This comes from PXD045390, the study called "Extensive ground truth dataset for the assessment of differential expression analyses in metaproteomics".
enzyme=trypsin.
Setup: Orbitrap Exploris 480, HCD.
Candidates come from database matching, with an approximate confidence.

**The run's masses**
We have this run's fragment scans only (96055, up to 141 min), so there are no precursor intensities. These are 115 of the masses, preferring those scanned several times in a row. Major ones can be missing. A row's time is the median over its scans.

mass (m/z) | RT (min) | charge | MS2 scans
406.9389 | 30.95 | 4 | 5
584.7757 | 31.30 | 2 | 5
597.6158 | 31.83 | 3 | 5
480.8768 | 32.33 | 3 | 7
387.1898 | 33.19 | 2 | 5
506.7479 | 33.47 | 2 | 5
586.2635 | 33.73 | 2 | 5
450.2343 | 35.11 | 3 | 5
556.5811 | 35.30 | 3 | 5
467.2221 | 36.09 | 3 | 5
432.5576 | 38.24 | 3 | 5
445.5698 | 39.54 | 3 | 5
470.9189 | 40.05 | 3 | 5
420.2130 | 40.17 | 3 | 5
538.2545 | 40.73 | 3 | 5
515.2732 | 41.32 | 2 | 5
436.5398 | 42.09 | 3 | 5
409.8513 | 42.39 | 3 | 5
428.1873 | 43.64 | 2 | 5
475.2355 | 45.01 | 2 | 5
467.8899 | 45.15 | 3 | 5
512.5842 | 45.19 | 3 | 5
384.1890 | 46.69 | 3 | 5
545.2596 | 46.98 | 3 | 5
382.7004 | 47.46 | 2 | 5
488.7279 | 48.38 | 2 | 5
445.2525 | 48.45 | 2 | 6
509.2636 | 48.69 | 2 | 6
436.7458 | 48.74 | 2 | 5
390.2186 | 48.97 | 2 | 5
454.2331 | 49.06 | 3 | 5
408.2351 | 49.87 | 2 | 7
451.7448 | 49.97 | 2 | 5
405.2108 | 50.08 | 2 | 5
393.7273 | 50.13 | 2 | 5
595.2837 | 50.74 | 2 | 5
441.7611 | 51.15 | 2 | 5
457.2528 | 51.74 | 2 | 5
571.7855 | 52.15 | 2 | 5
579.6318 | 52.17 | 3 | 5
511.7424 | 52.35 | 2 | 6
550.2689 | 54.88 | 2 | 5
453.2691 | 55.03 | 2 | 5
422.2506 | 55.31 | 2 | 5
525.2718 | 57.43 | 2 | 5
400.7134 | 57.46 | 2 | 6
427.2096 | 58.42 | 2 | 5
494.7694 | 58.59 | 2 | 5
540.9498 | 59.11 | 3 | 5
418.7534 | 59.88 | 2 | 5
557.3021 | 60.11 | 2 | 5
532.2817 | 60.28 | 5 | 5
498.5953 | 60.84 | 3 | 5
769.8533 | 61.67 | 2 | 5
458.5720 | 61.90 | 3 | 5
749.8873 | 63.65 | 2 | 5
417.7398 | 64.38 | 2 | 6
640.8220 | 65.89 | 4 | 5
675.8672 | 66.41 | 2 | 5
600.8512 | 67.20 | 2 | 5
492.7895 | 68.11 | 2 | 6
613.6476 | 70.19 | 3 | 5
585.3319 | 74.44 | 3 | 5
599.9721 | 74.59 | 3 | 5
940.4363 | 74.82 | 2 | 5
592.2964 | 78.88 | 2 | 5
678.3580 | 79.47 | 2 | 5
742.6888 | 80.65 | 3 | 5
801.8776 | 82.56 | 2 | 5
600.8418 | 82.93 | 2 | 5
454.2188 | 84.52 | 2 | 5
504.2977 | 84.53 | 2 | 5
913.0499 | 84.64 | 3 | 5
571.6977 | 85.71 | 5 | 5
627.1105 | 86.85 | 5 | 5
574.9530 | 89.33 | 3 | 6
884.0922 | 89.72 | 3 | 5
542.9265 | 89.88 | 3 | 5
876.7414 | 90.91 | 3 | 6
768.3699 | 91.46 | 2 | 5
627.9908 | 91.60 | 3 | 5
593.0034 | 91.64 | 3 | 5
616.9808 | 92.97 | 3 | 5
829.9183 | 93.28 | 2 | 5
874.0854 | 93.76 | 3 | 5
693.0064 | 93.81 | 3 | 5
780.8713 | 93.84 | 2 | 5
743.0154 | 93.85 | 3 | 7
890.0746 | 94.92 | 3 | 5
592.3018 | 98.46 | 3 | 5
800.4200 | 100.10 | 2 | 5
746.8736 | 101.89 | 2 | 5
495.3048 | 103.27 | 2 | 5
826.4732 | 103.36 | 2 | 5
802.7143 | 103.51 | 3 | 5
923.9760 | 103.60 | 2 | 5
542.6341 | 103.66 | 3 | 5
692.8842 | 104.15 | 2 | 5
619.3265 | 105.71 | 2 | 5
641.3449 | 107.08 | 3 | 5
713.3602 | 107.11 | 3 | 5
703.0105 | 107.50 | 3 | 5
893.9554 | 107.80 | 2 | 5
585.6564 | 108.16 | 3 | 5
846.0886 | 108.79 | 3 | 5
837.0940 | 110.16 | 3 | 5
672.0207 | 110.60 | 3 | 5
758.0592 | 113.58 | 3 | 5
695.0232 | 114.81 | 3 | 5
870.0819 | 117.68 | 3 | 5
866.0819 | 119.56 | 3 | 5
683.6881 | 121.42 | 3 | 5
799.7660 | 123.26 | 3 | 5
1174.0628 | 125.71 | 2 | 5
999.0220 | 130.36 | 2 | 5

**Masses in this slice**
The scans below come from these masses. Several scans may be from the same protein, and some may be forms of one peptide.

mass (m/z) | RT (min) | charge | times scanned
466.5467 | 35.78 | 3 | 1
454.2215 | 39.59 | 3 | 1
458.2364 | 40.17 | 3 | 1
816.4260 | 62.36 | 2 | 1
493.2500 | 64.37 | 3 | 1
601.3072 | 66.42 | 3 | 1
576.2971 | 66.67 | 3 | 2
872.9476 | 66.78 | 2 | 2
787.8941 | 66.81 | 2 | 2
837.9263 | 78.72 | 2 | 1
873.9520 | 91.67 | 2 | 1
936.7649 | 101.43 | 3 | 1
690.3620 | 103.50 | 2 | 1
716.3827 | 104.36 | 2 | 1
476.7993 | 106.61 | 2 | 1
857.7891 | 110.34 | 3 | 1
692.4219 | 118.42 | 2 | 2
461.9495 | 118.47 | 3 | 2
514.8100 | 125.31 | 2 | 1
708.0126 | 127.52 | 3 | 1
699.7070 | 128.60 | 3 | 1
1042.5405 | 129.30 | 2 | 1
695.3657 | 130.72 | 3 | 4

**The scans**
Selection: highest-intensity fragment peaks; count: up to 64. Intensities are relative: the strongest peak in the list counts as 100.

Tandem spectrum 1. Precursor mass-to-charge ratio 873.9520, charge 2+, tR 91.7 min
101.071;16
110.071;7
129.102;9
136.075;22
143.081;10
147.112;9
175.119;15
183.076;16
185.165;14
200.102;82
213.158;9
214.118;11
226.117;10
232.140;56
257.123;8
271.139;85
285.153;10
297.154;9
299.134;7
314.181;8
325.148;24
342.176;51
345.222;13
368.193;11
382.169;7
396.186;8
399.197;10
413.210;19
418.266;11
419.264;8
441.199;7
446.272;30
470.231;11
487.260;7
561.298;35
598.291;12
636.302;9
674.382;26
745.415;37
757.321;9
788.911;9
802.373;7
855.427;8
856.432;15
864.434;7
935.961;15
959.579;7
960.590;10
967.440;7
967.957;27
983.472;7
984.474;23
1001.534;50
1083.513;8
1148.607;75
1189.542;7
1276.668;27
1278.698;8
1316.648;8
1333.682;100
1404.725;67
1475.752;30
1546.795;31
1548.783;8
Best hit: AQAAAGQFQQALDTIGR picked at isotope +1
Reliability: 99%
From: Uncharacterized protein (RL0221, Q1MMU2, Rhizobium johnstonii)
Marked peaks: 101.071 is imm(Q); 143.081 is internal-AA; 175.119 is y1; 183.076 is b2-NH3; 200.102 is b2; 214.118 is internal-AAA; 232.140 is y2; 257.123 is internal-QQ; 271.139 is b3; 314.181 is a4; 325.148 is b4-NH3; 342.176 is b4; 345.222 is y3; 396.186 is b5-NH3; 413.210 is b5; 446.272 is y4; 470.231 is b6; 561.298 is y5; 598.291 is b7; 674.382 is y6; 745.415 is y7; 864.434 is prec-H2O^2; 983.472 is b10-H2O; 984.474 is b10-H2O+i; 1001.534 is y9; 1148.607 is y10; 1276.668 is y11; 1316.648 is y12-NH3; 1333.682 is y12; 1404.725 is y13; 1475.752 is y14; 1546.795 is y15

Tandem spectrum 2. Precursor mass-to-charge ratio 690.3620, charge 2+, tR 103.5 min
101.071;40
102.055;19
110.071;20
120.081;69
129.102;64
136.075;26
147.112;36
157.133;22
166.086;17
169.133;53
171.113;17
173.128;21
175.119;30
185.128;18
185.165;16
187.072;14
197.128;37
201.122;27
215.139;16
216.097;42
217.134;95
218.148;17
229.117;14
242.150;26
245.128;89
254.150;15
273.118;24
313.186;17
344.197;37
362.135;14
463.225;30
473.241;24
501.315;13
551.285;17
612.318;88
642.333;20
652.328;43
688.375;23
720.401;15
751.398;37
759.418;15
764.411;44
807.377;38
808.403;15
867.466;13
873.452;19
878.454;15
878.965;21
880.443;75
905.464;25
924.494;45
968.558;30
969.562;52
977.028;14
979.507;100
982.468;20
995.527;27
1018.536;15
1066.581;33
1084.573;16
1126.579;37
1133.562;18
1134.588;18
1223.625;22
Best hit: GVPFVEVTGFEAK
Reliability: 99%
From: Copper-transporting P-type ATPase (actP, Q9X5V3, Rhizobium leguminosarum)
Marked peaks: 102.055 is imm(E); 120.081 is imm(F); 129.102 is a2; 147.112 is y1; 201.122 is y2-NH3; 218.148 is y2; 254.150 is b3; 344.197 is internal-VPF; 473.241 is internal-PFVE; 551.285 is y5; 612.318 is y11^2; 652.328 is y6; 751.398 is y7; 880.443 is y8; 979.507 is y9; 1126.579 is y10; 1223.625 is y11

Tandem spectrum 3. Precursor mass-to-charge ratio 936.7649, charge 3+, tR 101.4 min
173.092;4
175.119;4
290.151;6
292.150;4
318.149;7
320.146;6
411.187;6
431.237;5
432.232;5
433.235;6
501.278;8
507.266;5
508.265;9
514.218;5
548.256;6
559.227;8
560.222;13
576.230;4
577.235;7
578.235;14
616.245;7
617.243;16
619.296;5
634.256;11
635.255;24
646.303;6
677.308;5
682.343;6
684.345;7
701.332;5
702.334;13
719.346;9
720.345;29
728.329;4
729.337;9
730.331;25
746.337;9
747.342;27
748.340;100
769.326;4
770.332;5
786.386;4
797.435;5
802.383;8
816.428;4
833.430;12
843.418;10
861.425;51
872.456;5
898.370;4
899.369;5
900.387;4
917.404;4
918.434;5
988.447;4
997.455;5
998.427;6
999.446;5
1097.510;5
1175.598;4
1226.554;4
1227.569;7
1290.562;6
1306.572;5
Best hit: NMITGAAQM(+15.99)DGAILVC(+57.02)SAADGPM(+15.99)PQTR
Reliability: 55%
Competing matches: NM(+15.99)ITGAAQMDGAILVC(+57.02)SAADGPM(+15.99)PQTR, probability 35%
From: Elongation factor Tu (tuf1, Q1MIE3, Rhizobium johnstonii)
Marked peaks for the first candidate: 175.119 is y1; 501.278 is y4; 728.329 is y6-NH3; 802.383 is y7; 843.418 is y16-NH3^2; 900.387 is y8-NH3; 917.404 is y8; 988.447 is y9; 1290.562 is b13; 1306.572 is y12

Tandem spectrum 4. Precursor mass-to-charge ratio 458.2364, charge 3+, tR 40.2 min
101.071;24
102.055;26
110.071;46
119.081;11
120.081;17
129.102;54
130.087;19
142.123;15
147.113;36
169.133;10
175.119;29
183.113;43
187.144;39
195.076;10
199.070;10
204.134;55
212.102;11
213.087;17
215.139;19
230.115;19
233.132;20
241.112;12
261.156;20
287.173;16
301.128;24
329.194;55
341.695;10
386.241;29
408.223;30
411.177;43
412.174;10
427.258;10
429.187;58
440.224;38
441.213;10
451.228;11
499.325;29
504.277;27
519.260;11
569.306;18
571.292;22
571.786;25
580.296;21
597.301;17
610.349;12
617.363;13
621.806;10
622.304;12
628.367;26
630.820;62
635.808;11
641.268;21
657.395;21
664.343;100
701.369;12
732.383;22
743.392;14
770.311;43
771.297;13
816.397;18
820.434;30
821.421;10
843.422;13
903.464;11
Best hit: no reliable match

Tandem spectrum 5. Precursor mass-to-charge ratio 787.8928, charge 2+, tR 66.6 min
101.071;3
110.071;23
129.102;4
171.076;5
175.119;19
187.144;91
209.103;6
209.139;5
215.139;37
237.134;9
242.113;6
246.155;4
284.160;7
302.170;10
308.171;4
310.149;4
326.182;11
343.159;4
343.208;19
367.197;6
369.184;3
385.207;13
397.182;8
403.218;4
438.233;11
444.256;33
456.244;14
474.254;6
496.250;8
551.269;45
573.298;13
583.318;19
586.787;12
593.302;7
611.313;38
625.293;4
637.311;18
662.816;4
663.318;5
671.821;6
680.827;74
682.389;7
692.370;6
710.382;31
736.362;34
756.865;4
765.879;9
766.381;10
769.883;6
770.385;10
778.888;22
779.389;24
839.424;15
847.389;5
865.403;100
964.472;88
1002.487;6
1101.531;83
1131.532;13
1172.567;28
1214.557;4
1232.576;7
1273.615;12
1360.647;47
Best hit: TISTAHVEYETPAR
Reliability: 99%
From: Elongation factor Tu (tuf1, Q1MIE3, Rhizobium johnstonii)
Marked peaks: 110.071 is imm(H); 175.119 is y1; 187.144 is a2; 209.103 is internal-AH; 209.139 is internal-HV-CO; 215.139 is b2; 237.134 is internal-HV; 246.155 is y2; 284.160 is b3-H2O; 302.170 is b3; 308.171 is internal-AHV; 310.149 is internal-TAH; 326.182 is y3-NH3; 343.208 is y3; 385.207 is b4-H2O; 397.182 is internal-STAH; 403.218 is b4; 444.256 is y4; 456.244 is b5-H2O; 474.254 is b5; 551.269 is y9^2; 573.298 is y5; 583.318 is a6; 586.787 is y10^2; 593.302 is b6-H2O; 611.313 is b6; 637.311 is y11^2; 671.821 is y12-H2O^2; 680.827 is y12^2; 682.389 is a7; 692.370 is b7-H2O; 710.382 is b7; 736.362 is y6; 778.888 is prec-H2O^2; 779.389 is prec-H2O^2+i; 839.424 is b8; 847.389 is y7-H2O; 865.403 is y7; 964.472 is y8; 1002.487 is b9; 1101.531 is y9; 1131.532 is b10; 1172.567 is y10; 1214.557 is b11-H2O; 1232.576 is b11; 1273.615 is y11; 1360.647 is y12

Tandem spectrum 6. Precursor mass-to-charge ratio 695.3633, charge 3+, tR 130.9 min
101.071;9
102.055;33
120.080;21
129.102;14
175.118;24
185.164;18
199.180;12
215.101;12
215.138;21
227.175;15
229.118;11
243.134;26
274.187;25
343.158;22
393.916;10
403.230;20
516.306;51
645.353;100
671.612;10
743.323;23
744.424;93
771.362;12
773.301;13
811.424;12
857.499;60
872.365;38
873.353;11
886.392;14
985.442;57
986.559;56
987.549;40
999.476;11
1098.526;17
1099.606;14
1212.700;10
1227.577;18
Best hit: VDQVDDAELLELVELEVR
Reliability: 99%
From: Elongation factor Tu (tuf1, Q1MIE3, Rhizobium johnstonii)
Marked peaks: 101.071 is imm(Q); 102.055 is imm(E); 175.118 is y1; 199.180 is internal-LL-CO; 215.101 is b2; 215.138 is internal-EL-CO; 227.175 is internal-LL; 229.118 is internal-VE; 243.134 is internal-EL; 274.187 is y2; 343.158 is b3; 403.230 is y3; 516.306 is y4; 645.353 is y5; 743.323 is b7; 744.424 is y6; 857.499 is y7; 872.365 is b8; 985.442 is b9; 986.559 is y8; 1098.526 is b10; 1212.700 is y10; 1227.577 is b11

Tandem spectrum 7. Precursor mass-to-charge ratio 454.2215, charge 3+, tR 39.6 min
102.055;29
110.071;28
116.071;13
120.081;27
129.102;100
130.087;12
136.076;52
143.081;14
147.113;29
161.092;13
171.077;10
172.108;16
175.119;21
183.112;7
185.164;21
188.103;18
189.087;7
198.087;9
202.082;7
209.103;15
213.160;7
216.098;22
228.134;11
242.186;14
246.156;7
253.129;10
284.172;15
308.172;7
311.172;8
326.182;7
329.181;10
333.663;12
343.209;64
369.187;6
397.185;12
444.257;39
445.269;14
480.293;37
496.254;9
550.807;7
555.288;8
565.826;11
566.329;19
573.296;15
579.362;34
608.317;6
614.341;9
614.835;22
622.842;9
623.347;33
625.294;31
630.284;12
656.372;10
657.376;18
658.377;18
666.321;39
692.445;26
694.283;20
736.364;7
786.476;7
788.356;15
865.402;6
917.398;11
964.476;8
Against scan 5, the neutral mass is about 214.13 Da lighter. The peaks in common include that scan's y1, y2, y3, y4, y5, y6, y7 and y8. Moved by the same mass: that scan's b4 to 189.087 (b2 here), b6 to 397.185 (b4 here), b7 to 496.254 (b5 here), b8 to 625.294 (b6 here), b9 to 788.356 (b7 here).
Best hit: STAHVEYETPAR
Reliability: 99%
From: Elongation factor Tu (tuf1, Q1MIE3, Rhizobium johnstonii)
Marked peaks: 102.055 is imm(E); 110.071 is imm(H); 136.076 is imm(Y); 161.092 is a2; 171.077 is b2-H2O; 172.108 is y3^2; 175.119 is y1; 189.087 is b2; 246.156 is y2; 308.172 is internal-AHV; 326.182 is y3-NH3; 343.209 is y3; 369.187 is a4; 397.185 is b4; 444.257 is y4; 496.254 is b5; 555.288 is y5-H2O; 573.296 is y5; 625.294 is b6; 736.364 is y6; 788.356 is b7; 865.402 is y7; 917.398 is b8; 964.476 is y8

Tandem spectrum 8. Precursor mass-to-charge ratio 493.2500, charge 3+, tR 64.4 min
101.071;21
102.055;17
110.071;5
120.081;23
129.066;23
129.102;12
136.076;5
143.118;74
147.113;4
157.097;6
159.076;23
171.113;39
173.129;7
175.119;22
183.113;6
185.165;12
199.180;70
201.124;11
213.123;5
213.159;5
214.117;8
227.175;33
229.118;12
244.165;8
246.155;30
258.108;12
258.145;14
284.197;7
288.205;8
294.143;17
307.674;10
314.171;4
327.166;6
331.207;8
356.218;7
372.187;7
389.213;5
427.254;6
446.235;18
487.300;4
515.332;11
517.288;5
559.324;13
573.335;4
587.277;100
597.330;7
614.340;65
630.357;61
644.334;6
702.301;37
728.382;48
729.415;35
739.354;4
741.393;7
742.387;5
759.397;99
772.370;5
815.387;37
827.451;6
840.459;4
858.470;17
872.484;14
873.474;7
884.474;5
Best hit: LLGDKFTDDPNNK picked at isotope +1
Reliability: 40%
Competing matches: something unlisted, probability 60%
From: Helicase domain-containing protein (ERS852557_04733, A0A174WPJ7, Bacteroides thetaiotaomicron), if the peptide is right
Marked peaks: 120.081 is imm(F); 129.102 is y1-H2O; 147.113 is y1; 199.180 is a2; 227.175 is b2; 284.197 is b3; 294.143 is y5^2; 587.277 is y5; 702.301 is y6

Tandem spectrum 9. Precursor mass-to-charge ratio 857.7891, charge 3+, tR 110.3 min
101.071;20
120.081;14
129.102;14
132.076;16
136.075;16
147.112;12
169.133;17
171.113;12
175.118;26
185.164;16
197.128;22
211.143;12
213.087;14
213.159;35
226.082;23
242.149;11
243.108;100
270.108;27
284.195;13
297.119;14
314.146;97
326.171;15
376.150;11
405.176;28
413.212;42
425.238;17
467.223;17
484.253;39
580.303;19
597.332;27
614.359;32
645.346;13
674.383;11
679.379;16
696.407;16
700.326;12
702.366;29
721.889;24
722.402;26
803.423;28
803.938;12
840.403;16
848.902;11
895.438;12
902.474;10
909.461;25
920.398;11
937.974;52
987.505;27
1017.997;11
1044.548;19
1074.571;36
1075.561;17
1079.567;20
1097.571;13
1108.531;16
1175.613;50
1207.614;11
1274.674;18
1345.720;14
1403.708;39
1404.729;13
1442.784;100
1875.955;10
Best hit: NQAVALVGPDYPAVTTAVEELKER picked at isotope +1
Reliability: 99%
From: Transcriptional regulator (pRL110623, Q1M5B2, Rhizobium johnstonii)
Marked peaks: 101.071 is imm(Q); 136.075 is imm(Y); 171.113 is internal-AV; 175.118 is y1; 185.164 is internal-LV-CO; 213.087 is internal-PD; 213.159 is internal-LV; 226.082 is b2-NH3; 242.149 is internal-AVA; 243.108 is b2; 270.108 is internal-GPD; 284.195 is internal-VAL; 297.119 is b3-NH3; 314.146 is b3; 376.150 is internal-PDY; 413.212 is b4; 467.223 is b5-NH3; 484.253 is b5; 580.303 is b6-NH3; 597.332 is b6; 674.383 is y5; 679.379 is b7-NH3; 696.407 is b7; 721.889 is y13^2; 803.423 is y6; 902.474 is y7; 909.461 is y16^2; 937.974 is y17^2; 987.505 is y18^2; 1074.571 is y9; 1079.567 is y20^2; 1175.613 is y10; 1207.614 is b12-H2O; 1274.674 is y11; 1345.720 is y12; 1442.784 is y13

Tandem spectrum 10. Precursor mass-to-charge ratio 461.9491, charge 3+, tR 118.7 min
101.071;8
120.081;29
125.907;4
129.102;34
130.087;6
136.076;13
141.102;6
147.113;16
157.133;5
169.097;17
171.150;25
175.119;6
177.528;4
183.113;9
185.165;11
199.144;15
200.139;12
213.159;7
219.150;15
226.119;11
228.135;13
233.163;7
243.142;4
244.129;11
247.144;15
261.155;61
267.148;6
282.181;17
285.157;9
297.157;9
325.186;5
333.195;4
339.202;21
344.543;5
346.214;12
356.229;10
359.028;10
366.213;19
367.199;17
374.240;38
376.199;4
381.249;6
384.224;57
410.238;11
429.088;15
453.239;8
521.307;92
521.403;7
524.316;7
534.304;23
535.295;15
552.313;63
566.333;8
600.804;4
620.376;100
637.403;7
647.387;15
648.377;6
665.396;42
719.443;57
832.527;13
Best hit: QVGVPAIVVFLNK
Reliability: 99%
From: Elongation factor Tu (tuf1, Q1MIE3, Rhizobium johnstonii)
Marked peaks: 101.071 is a1; 120.081 is imm(F); 129.102 is y1-H2O; 130.087 is y1-NH3; 141.102 is internal-PA-CO; 147.113 is y1; 169.097 is internal-PA; 171.150 is internal-VV-CO; 185.165 is internal-IV-CO; 199.144 is internal-VV; 200.139 is a2; 213.159 is internal-IV; 219.150 is internal-VF-CO; 228.135 is b2; 244.129 is y2-NH3; 247.144 is internal-VF; 261.155 is y2; 267.148 is b3-H2O; 282.181 is internal-PAI; 285.157 is b3; 325.186 is internal-GVPA; 346.214 is internal-VVF; 356.229 is y3-H2O; 366.213 is b4-H2O; 367.199 is b4-NH3; 374.240 is y3; 381.249 is internal-VPAI; 384.224 is b4; 521.307 is y4; 524.316 is a6; 534.304 is b6-H2O; 552.313 is b6; 620.376 is y5; 637.403 is a7; 647.387 is b7-H2O; 648.377 is b7-NH3; 665.396 is b7; 719.443 is y6; 832.527 is y7

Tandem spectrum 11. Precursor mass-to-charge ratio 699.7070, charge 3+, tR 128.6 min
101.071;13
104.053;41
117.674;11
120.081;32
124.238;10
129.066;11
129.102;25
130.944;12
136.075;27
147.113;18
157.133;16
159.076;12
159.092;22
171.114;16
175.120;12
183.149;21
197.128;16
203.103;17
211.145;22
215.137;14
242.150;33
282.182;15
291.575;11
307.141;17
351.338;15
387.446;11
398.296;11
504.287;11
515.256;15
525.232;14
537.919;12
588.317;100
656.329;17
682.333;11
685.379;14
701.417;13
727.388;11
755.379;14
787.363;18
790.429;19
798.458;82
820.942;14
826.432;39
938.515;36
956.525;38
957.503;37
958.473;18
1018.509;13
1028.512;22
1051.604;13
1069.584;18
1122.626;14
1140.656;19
Best hit: AGLADDIVAMAIGTPLPALC(+57.02)K
Reliability: 99%
From: Transcriptional regulator (pRL110623, Q1M5B2, Rhizobium johnstonii)
Marked peaks: 101.071 is a2; 104.053 is imm(M); 129.066 is b2; 129.102 is y1-H2O; 147.113 is y1; 159.076 is internal-GT; 171.114 is internal-GL; 183.149 is internal-PL-CO; 211.145 is internal-PL; 242.150 is b3; 282.182 is internal-LPA; 307.141 is y2; 525.232 is b6-H2O; 588.317 is y5; 656.329 is b7; 798.458 is y7; 826.432 is b9; 938.515 is y9-H2O; 956.525 is y9; 1028.512 is b11; 1051.604 is y10-H2O; 1122.626 is y11-H2O; 1140.656 is y11

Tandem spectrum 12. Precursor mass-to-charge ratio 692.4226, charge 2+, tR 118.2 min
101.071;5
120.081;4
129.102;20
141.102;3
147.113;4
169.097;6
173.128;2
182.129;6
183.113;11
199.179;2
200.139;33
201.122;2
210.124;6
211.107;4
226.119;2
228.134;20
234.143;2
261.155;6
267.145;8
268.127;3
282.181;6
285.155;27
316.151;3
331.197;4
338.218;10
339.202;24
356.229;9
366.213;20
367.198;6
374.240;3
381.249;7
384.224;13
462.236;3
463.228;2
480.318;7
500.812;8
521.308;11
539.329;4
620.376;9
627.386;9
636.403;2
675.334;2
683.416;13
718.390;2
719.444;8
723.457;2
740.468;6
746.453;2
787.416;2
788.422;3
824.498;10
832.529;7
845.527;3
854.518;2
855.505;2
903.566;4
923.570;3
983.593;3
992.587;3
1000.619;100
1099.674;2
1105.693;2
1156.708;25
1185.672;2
Same neutral mass as scan 10, at another charge and at about the same time. The peaks in common include that scan's b4, y1, y2, y3, y4, y5, y6 and y7.
Best hit: QVGVPAIVVFLNK
Reliability: 99%
From: Elongation factor Tu (tuf1, Q1MIE3, Rhizobium johnstonii)
Marked peaks: 101.071 is a1; 120.081 is imm(F); 129.102 is y1-H2O; 141.102 is internal-PA-CO; 147.113 is y1; 169.097 is internal-PA; 200.139 is a2; 210.124 is b2-H2O; 211.107 is b2-NH3; 228.134 is b2; 261.155 is y2; 267.145 is b3-H2O; 268.127 is b3-NH3; 282.181 is internal-PAI; 285.155 is b3; 356.229 is y3-H2O; 366.213 is b4-H2O; 367.198 is b4-NH3; 374.240 is y3; 381.249 is internal-VPAI; 384.224 is b4; 480.318 is internal-PAIVV; 500.812 is y9^2; 521.308 is y4; 620.376 is y5; 627.386 is internal-PAIVVF; 683.416 is prec-H2O^2; 719.444 is y6; 746.453 is b8-H2O; 832.529 is y7; 845.527 is b9-H2O; 903.566 is y8; 983.593 is y9-NH3; 992.587 is b10-H2O; 1000.619 is y9; 1156.708 is y11
Probable co-eluting peptide: SLDFVTAIPLGPR (2+), giving 201.122 is b2; 316.151 is b3; 539.329 is y5; 824.498 is y8; 923.570 is y9

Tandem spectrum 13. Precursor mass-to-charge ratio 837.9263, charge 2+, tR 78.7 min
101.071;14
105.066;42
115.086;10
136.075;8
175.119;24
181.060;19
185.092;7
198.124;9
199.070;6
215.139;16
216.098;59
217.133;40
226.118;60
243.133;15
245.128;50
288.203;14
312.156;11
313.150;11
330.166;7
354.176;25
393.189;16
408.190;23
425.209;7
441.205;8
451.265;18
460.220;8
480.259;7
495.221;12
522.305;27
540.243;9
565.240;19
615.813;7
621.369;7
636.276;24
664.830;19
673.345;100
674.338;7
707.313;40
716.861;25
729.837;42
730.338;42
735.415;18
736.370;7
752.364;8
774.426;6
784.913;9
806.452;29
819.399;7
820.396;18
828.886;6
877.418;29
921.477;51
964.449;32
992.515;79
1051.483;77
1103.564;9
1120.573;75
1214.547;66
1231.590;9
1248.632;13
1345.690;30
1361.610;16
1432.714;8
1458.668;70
Best hit: ELSPQQADANVAYLR
Reliability: 99%
From: Uncharacterized protein (RL0221, Q1MMU2, Rhizobium johnstonii)
Marked peaks: 101.071 is imm(Q); 136.075 is imm(Y); 175.119 is y1; 215.139 is a2; 243.133 is b2; 288.203 is y2; 312.156 is b3-H2O; 330.166 is b3; 354.176 is internal-PQQ; 451.265 is y3; 522.305 is y4; 540.243 is internal-PQQAD; 615.813 is y11-H2O^2; 621.369 is y5; 664.830 is y12-NH3^2; 673.345 is y12^2; 716.861 is y13^2; 735.415 is y6; 806.452 is y7; 921.477 is y8; 992.515 is y9; 1120.573 is y10; 1248.632 is y11; 1345.690 is y12; 1432.714 is y13
Probable co-eluting peptide: SQPFYSSGLAAGDSMR (2+), giving 216.098 is b2; 313.150 is b3; 393.189 is y3; 460.220 is b4; 565.240 is y5; 636.276 is y6; 707.313 is y7; 820.396 is y8; 877.418 is y9; 964.449 is y10; 1051.483 is y11; 1214.547 is y12; 1361.610 is y13; 1458.668 is y14

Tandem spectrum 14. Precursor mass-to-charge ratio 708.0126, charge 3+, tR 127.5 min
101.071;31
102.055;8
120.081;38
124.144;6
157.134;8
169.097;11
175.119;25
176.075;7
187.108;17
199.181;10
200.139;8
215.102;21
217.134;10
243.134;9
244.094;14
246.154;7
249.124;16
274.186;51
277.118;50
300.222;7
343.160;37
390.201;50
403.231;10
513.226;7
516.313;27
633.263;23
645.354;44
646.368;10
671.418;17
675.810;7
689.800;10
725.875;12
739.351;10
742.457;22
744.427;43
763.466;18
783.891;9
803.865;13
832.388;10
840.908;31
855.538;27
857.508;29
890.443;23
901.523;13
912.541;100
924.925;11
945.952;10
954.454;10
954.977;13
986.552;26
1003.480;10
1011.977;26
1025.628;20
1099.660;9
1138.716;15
Relative to scan 6, this peptide measures about 37.95 Da heavier. Recurring here: scan 6's y1, y2, y3, y4, y5, y6, y7 and y8.
Best hit: VDQVDDAELLELVELEVR + a calcium ion in place of two protons (+37.947 Da) (site open)
Reliability: 90%
From: Elongation factor Tu (tuf1, Q1MIE3, Rhizobium johnstonii)
Marked peaks: 101.071 is imm(Q); 102.055 is imm(E); 175.119 is y1; 187.108 is a2; 215.102 is b2; 243.134 is internal-LE; 244.094 is internal-DQ; 274.186 is y2; 343.160 is b3; 403.231 is y3; 516.313 is y4; 645.354 is y5; 725.875 is y12^2; 744.427 is y6; 832.388 is y14-NH3^2; 840.908 is y14^2; 857.508 is y7; 890.443 is y15^2; 945.952 is y16-NH3^2; 954.454 is y16^2; 986.552 is y8; 1003.480 is y17-NH3^2; 1011.977 is y17^2

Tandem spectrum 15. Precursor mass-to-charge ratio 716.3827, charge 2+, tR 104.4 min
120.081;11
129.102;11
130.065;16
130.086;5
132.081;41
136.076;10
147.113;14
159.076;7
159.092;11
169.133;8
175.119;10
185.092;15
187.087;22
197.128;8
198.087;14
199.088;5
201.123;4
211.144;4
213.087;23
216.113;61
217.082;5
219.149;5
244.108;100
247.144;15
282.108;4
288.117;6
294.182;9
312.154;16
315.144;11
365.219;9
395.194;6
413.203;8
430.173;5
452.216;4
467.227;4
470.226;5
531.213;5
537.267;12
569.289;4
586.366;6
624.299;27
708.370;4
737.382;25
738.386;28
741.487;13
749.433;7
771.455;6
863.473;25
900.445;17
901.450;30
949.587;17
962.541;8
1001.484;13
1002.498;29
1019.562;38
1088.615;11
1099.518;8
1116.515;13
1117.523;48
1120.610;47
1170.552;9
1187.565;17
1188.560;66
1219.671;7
Best hit: DPVTGVNYANLLR
Reliability: 99%
From: Uncharacterized protein (RL0221, Q1MMU2, Rhizobium johnstonii)
Marked peaks: 136.076 is imm(Y); 175.119 is y1; 185.092 is a2; 213.087 is b2; 312.154 is b3; 395.194 is b4-H2O; 413.203 is b4; 452.216 is b5-H2O; 470.226 is b5; 569.289 is b6; 586.366 is y5; 749.433 is y6; 863.473 is y7; 962.541 is y8; 1019.562 is y9; 1120.610 is y10; 1219.671 is y11
Probable co-eluting peptide: GWADTYLSGDAFK (2+), giving 147.113 is y1; 244.108 is b2; 294.182 is y2; 315.144 is b3; 365.219 is y3; 430.173 is b4; 537.267 is y5; 624.299 is y6; 737.382 is y7; 900.445 is y8; 1116.515 is y10; 1187.565 is y11

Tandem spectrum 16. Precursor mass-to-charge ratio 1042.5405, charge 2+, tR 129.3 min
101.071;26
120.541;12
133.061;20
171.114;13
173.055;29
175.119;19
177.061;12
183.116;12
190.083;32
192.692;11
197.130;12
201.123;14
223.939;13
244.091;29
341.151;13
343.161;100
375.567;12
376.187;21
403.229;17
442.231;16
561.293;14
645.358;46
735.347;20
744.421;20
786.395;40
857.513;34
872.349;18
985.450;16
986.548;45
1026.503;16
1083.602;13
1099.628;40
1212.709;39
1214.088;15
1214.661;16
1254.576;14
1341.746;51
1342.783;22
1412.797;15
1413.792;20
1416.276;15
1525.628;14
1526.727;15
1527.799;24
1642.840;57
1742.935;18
The same neutral mass as scan 6, at another charge, but 2 min earlier. The peaks in common include scan 6's b9, y1, y3, y5, y6, y7, y8 and y10.
Best hit: VDQVDDAELLELVELEVR
Reliability: 99%
From: Elongation factor Tu (tuf1, Q1MIE3, Rhizobium johnstonii)
Marked peaks: 101.071 is imm(Q); 175.119 is y1; 244.091 is internal-DQ; 343.161 is b3; 403.229 is y3; 442.231 is b4; 645.358 is y5; 744.421 is y6; 857.513 is y7; 872.349 is b8; 985.450 is b9; 986.548 is y8; 1099.628 is y9; 1212.709 is y10; 1341.746 is y11; 1412.797 is y12; 1413.792 is y12+i; 1527.799 is y13; 1642.840 is y14

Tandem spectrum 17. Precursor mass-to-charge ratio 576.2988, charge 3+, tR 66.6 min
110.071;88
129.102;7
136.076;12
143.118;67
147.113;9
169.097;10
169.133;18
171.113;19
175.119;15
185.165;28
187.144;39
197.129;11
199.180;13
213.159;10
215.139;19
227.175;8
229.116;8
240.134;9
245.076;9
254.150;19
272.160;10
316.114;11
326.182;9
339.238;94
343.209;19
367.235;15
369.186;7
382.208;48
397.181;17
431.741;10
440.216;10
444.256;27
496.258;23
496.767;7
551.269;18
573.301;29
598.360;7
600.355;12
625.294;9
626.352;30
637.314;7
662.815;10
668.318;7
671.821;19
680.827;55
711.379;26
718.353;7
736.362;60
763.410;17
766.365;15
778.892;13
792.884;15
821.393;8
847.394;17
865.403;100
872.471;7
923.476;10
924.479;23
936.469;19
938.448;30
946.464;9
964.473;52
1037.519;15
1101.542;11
Against scan 5, this peptide measures about 152.10 Da heavier. Shared peaks include scan 5's y4, y5, y6, y7, y8, y9, y9^2 and y11^2. Shifted by that mass: that scan's b5 to 626.352 (b7 here), b6 to 763.410 (b8 here).
Best hit: GITIS(-18.01)TAHVEYETPAR
Reliability: 70%
Competing matches: GITIST(-18.01)AHVEYETPAR, probability 10%; GIT(-18.01)ISTAHVEYETPAR, probability 10%
From: Elongation factor Tu (tuf1, Q1MIE3, Rhizobium johnstonii)
Marked peaks for the first candidate: 110.071 is imm(H); 136.076 is imm(Y); 143.118 is a2; 169.097 is internal-PA; 171.113 is b2; 175.119 is y1; 187.144 is internal-IT-CO; 197.129 is internal-IT-H2O; 215.139 is internal-IT; 229.116 is internal-VE; 254.150 is b3-H2O; 272.160 is b3; 326.182 is y3-NH3; 343.209 is y3; 367.235 is b4-H2O; 382.208 is b8^2; 431.741 is b9^2; 444.256 is y4; 496.258 is b10^2; 551.269 is y9^2; 573.301 is y5; 598.360 is a7; 626.352 is b7; 637.314 is y11^2; 662.815 is y12-H2O^2; 671.821 is y12^2; 718.353 is y6-H2O; 736.362 is y6; 763.410 is b8; 778.892 is y14^2; 847.394 is y7-H2O; 865.403 is y7; 946.464 is y8-H2O; 964.473 is y8; 1101.542 is y9

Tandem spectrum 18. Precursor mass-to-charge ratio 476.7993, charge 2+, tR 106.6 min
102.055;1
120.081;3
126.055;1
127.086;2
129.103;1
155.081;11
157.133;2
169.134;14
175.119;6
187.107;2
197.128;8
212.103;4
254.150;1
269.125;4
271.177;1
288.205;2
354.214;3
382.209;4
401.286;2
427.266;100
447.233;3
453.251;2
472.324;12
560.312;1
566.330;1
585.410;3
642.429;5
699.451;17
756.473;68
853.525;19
Best hit: VPGLAQVLR
Reliability: 99%
From: Uncharacterized protein (CHLRE_16g675188v5, A0A2K3CVT3, Chlamydomonas reinhardtii)
Marked peaks: 127.086 is internal-PG-CO; 155.081 is internal-PG; 169.134 is a2; 175.119 is y1; 197.128 is b2; 254.150 is b3; 271.177 is y2-NH3; 288.205 is y2; 427.266 is y8^2; 566.330 is b6; 699.451 is y6; 756.473 is y7; 853.525 is y8

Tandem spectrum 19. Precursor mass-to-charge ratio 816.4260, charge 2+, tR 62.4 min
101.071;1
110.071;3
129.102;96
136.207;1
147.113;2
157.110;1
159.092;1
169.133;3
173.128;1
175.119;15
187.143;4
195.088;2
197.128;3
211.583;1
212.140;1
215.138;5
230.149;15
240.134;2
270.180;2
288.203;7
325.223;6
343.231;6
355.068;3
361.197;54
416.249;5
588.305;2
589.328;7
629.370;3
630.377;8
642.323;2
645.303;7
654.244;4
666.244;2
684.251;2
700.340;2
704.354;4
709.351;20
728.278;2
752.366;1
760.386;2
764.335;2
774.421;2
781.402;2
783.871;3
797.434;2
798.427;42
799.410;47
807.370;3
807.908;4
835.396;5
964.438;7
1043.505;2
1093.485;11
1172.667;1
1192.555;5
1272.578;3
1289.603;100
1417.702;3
Best hit: LTKPVEEMDATELR
Reliability: 90%
From: Uncharacterized protein (RL0221, Q1MMU2, Rhizobium johnstonii)
Marked peaks: 175.119 is y1; 187.143 is a2; 197.128 is b2-H2O; 212.140 is internal-TK-H2O; 215.138 is b2; 230.149 is internal-TK; 288.203 is y2; 325.223 is b3-H2O; 343.231 is b3; 589.328 is y5; 645.303 is y11^2; 700.340 is y12-H2O^2; 704.354 is y6; 709.351 is y12^2; 797.434 is b7; 807.908 is prec-NH3^2; 835.396 is y7; 964.438 is y8; 1043.505 is b9; 1093.485 is y9; 1192.555 is y10; 1272.578 is y11-NH3; 1289.603 is y11; 1417.702 is y12

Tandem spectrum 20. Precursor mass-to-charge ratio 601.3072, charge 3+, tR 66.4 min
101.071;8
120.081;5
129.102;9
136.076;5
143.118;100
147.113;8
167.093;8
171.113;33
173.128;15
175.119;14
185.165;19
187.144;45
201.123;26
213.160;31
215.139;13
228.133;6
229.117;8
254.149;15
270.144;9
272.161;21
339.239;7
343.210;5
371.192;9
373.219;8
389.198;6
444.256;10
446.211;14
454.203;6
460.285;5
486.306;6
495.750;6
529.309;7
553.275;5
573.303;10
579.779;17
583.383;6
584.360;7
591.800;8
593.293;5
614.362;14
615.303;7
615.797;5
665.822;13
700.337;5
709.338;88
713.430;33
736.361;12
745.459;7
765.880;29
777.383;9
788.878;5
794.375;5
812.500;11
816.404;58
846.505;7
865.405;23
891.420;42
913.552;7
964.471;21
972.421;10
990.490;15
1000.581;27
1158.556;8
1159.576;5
Against scan 5, this peptide measures about 227.13 Da heavier. Recurring here: that scan's y1, y3, y4, y5, y6, y7 and y8.
Best hit: GITISTAH(+57.02)VEYETPAR
Reliability: 90%
From: Elongation factor Tu (tuf1, Q1MIE3, Rhizobium johnstonii)
Marked peaks: 136.076 is imm(Y); 143.118 is a2; 171.113 is b2; 173.128 is internal-IS-CO; 175.119 is y1; 187.144 is internal-IT-CO; 201.123 is internal-IS; 215.139 is internal-IT; 229.117 is internal-VE; 254.149 is b3-H2O; 270.144 is internal-TPA; 272.161 is b3; 343.210 is y3; 444.256 is y4; 454.203 is internal-STAH(+57.02); 573.303 is y5; 579.779 is y9^2; 665.822 is y11^2; 700.337 is y12-H2O^2; 709.338 is y12^2; 736.361 is y6; 765.880 is y13^2; 816.404 is y14^2; 865.405 is y7; 964.471 is y8; 1158.556 is y9

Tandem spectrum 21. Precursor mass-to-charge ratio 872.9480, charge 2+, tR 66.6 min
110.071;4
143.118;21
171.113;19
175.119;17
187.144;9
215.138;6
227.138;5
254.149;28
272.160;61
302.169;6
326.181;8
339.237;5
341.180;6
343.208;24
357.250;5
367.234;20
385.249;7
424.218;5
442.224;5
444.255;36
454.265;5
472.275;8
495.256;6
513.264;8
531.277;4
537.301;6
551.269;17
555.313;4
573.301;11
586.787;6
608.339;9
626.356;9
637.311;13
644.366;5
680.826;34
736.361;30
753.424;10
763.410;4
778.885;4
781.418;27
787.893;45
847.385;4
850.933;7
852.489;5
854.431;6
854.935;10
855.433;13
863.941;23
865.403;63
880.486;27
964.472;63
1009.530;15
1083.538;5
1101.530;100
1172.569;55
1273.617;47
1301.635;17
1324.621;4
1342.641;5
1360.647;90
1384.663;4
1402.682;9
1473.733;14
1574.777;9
Compared with scan 20, this peptide measures about 57.02 Da lighter. The peaks in common include scan 20's b3, y1, y3, y4, y5, y6, y7 and y8. Moved by the same mass, divided by the ion's charge: that scan's y9 to 1101.530, y9^2 to 551.269, y11^2 to 637.311, y12^2 to 680.826, y14^2 to 787.893.
Best hit: GITISTAHVEYETPAR
Reliability: 99%
From: Elongation factor Tu (tuf1, Q1MIE3, Rhizobium johnstonii)
Marked peaks: 110.071 is imm(H); 143.118 is a2; 171.113 is b2; 175.119 is y1; 187.144 is internal-IT-CO; 215.138 is internal-IT; 254.149 is b3-H2O; 272.160 is b3; 302.169 is internal-TIS; 326.181 is y3-NH3; 343.208 is y3; 367.234 is b4-H2O; 444.255 is y4; 454.265 is b5-H2O; 472.275 is b5; 551.269 is y9^2; 555.313 is b6-H2O; 573.301 is y5; 586.787 is y10^2; 626.356 is b7-H2O; 637.311 is y11^2; 644.366 is b7; 680.826 is y12^2; 736.361 is y6; 753.424 is a8; 763.410 is b8-H2O; 778.885 is y14-H2O^2; 781.418 is b8; 787.893 is y14^2; 847.385 is y7-H2O; 852.489 is a9; 863.941 is prec-H2O^2; 865.403 is y7; 880.486 is b9; 964.472 is y8; 1009.530 is b10; 1101.530 is y9; 1172.569 is y10; 1273.617 is y11; 1301.635 is b12; 1342.641 is y12-H2O; 1360.647 is y12; 1384.663 is b13-H2O; 1402.682 is b13; 1473.733 is y13; 1574.777 is y14

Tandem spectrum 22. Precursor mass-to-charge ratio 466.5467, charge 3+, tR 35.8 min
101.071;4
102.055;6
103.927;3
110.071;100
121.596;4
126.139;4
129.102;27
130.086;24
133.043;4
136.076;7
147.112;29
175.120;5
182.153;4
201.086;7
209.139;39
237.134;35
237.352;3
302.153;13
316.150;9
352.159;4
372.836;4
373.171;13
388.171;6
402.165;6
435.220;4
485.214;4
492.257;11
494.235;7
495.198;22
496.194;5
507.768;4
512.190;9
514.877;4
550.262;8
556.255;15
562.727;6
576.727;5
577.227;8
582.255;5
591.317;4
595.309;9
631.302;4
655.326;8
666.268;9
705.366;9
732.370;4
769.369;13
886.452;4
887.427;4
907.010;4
Best hit: HVDC(+57.02)PGHADYVK
Reliability: 99%
From: Elongation factor Tu (tuf1, Q1MIE3, Rhizobium johnstonii) (or a close relative)
Marked peaks: 110.071 is imm(H); 129.102 is y1-H2O; 130.086 is y1-NH3; 133.043 is imm(C(cam)); 136.076 is imm(Y); 147.112 is y1; 209.139 is a2; 237.134 is b2; 352.159 is b3; 402.165 is b7^2; 495.198 is b9^2; 512.190 is b4; 576.727 is b10^2; 595.309 is y5; 666.268 is b6; 732.370 is y6; 886.452 is y8

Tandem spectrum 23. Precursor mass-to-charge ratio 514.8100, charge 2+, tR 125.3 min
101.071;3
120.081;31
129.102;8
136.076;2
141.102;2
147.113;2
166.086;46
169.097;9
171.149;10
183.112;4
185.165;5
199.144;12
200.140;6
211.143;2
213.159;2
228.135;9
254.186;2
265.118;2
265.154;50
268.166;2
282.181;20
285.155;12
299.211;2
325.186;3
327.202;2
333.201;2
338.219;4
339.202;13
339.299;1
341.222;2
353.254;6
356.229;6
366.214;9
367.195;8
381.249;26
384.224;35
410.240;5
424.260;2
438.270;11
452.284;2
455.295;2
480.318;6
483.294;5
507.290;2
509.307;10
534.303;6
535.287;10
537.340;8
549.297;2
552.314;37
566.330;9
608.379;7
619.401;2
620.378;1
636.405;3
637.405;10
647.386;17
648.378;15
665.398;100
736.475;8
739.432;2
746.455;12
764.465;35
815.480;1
Compared with scan 10, the neutral mass is about 355.22 Da lighter. Shared peaks include scan 10's b2, b3, b4, b6 and b7. Moved by the same mass: scan 10's y4 to 166.086 (y1 here), y5 to 265.154 (y2 here).
Best hit: QVGVPAIVVF
Reliability: 99%
From: Elongation factor Tu (tuf1, Q1MIE3, Rhizobium johnstonii)
Marked peaks: 101.071 is a1; 120.081 is imm(F); 141.102 is internal-PA-CO; 166.086 is y1; 169.097 is internal-PA; 171.149 is internal-VV-CO; 185.165 is internal-IV-CO; 199.144 is internal-VV; 200.140 is a2; 213.159 is internal-IV; 228.135 is b2; 265.154 is y2; 268.166 is internal-VPA; 282.181 is internal-PAI; 285.155 is b3; 325.186 is internal-GVPA; 356.229 is a4; 366.214 is b4-H2O; 367.195 is b4-NH3; 381.249 is internal-VPAI; 384.224 is b4; 480.318 is internal-PAIVV; 534.303 is b6-H2O; 535.287 is b6-NH3; 552.314 is b6; 637.405 is a7; 647.386 is b7-H2O; 648.378 is b7-NH3; 665.398 is b7; 736.475 is a8; 746.455 is b8-H2O; 764.465 is b8

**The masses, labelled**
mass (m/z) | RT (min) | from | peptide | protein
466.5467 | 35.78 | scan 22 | HVDC(+57.02)PGHADYVK | tuf1 (or a close relative)
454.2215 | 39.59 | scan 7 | STAHVEYETPAR | tuf1
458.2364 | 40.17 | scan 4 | unknown | -
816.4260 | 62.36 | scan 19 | LTKPVEEMDATELR | Uncharacterized protein (Q1MMU2)
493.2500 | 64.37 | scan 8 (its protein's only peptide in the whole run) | LLGDKFTDDPNNK picked at isotope +1 (only a guess) | Helicase domain-containing protein (A0A174WPJ7), if the peptide is right (rests on one peptide)
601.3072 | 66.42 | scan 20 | GITISTAH(+57.02)VEYETPAR | tuf1
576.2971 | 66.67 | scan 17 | GITIS(-18.01)TAHVEYETPAR (site uncertain) | tuf1
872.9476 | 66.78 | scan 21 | GITISTAHVEYETPAR | tuf1
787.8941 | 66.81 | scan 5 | TISTAHVEYETPAR | tuf1
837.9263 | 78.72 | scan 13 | ELSPQQADANVAYLR | Uncharacterized protein (Q1MMU2)
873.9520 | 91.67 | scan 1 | AQAAAGQFQQALDTIGR picked at isotope +1 | Uncharacterized protein (Q1MMU2)
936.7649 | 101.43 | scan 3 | NMITGAAQM(+15.99)DGAILVC(+57.02)SAADGPM(+15.99)PQTR (site uncertain) | tuf1
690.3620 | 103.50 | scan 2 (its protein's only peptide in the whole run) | GVPFVEVTGFEAK | actP (rests on one peptide)
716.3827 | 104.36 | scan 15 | DPVTGVNYANLLR | Uncharacterized protein (Q1MMU2)
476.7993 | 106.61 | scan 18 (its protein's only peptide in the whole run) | VPGLAQVLR | Uncharacterized protein (A0A2K3CVT3) (rests on one peptide)
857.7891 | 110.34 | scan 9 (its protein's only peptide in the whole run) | NQAVALVGPDYPAVTTAVEELKER picked at isotope +1 | Transcriptional regulator (Q1M5B2) (rests on one peptide)
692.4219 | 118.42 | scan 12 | QVGVPAIVVFLNK | tuf1
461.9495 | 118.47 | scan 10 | QVGVPAIVVFLNK | tuf1
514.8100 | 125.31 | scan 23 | QVGVPAIVVF | tuf1
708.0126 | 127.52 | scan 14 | VDQVDDAELLELVELEVR with a calcium ion in place of two protons (+37.947 Da); the site is not settled | tuf1
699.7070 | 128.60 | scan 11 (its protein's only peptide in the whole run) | AGLADDIVAMAIGTPLPALC(+57.02)K | Transcriptional regulator (Q1M5B2) (rests on one peptide)
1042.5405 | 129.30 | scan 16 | VDQVDDAELLELVELEVR | tuf1
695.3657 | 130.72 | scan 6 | VDQVDDAELLELVELEVR | tuf1

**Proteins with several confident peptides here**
- Scans 1, 13, 15 and 19: 4 peptides of Uncharacterized protein (RL0221, Q1MMU2, Rhizobium johnstonii). These scans cover residues 44-57, 73-85, 117-133 and 236-250 of its 277 residues.
- Scans 3, 5, 6, 7, 10, 12, 14, 16, 17, 20, 21, 22 and 23: 8 peptides of Elongation factor Tu (tuf1, Q1MIE3, Rhizobium johnstonii). These scans cover residues 55-70, 74-112 and 120-150 of its 391 residues. 1 of the peptides could also come from a close relative.
- Scans 9 and 11: 2 peptides of Transcriptional regulator (pRL110623, Q1M5B2, Rhizobium johnstonii). These scans cover residues 123-146 and 289-309 of its 342 residues.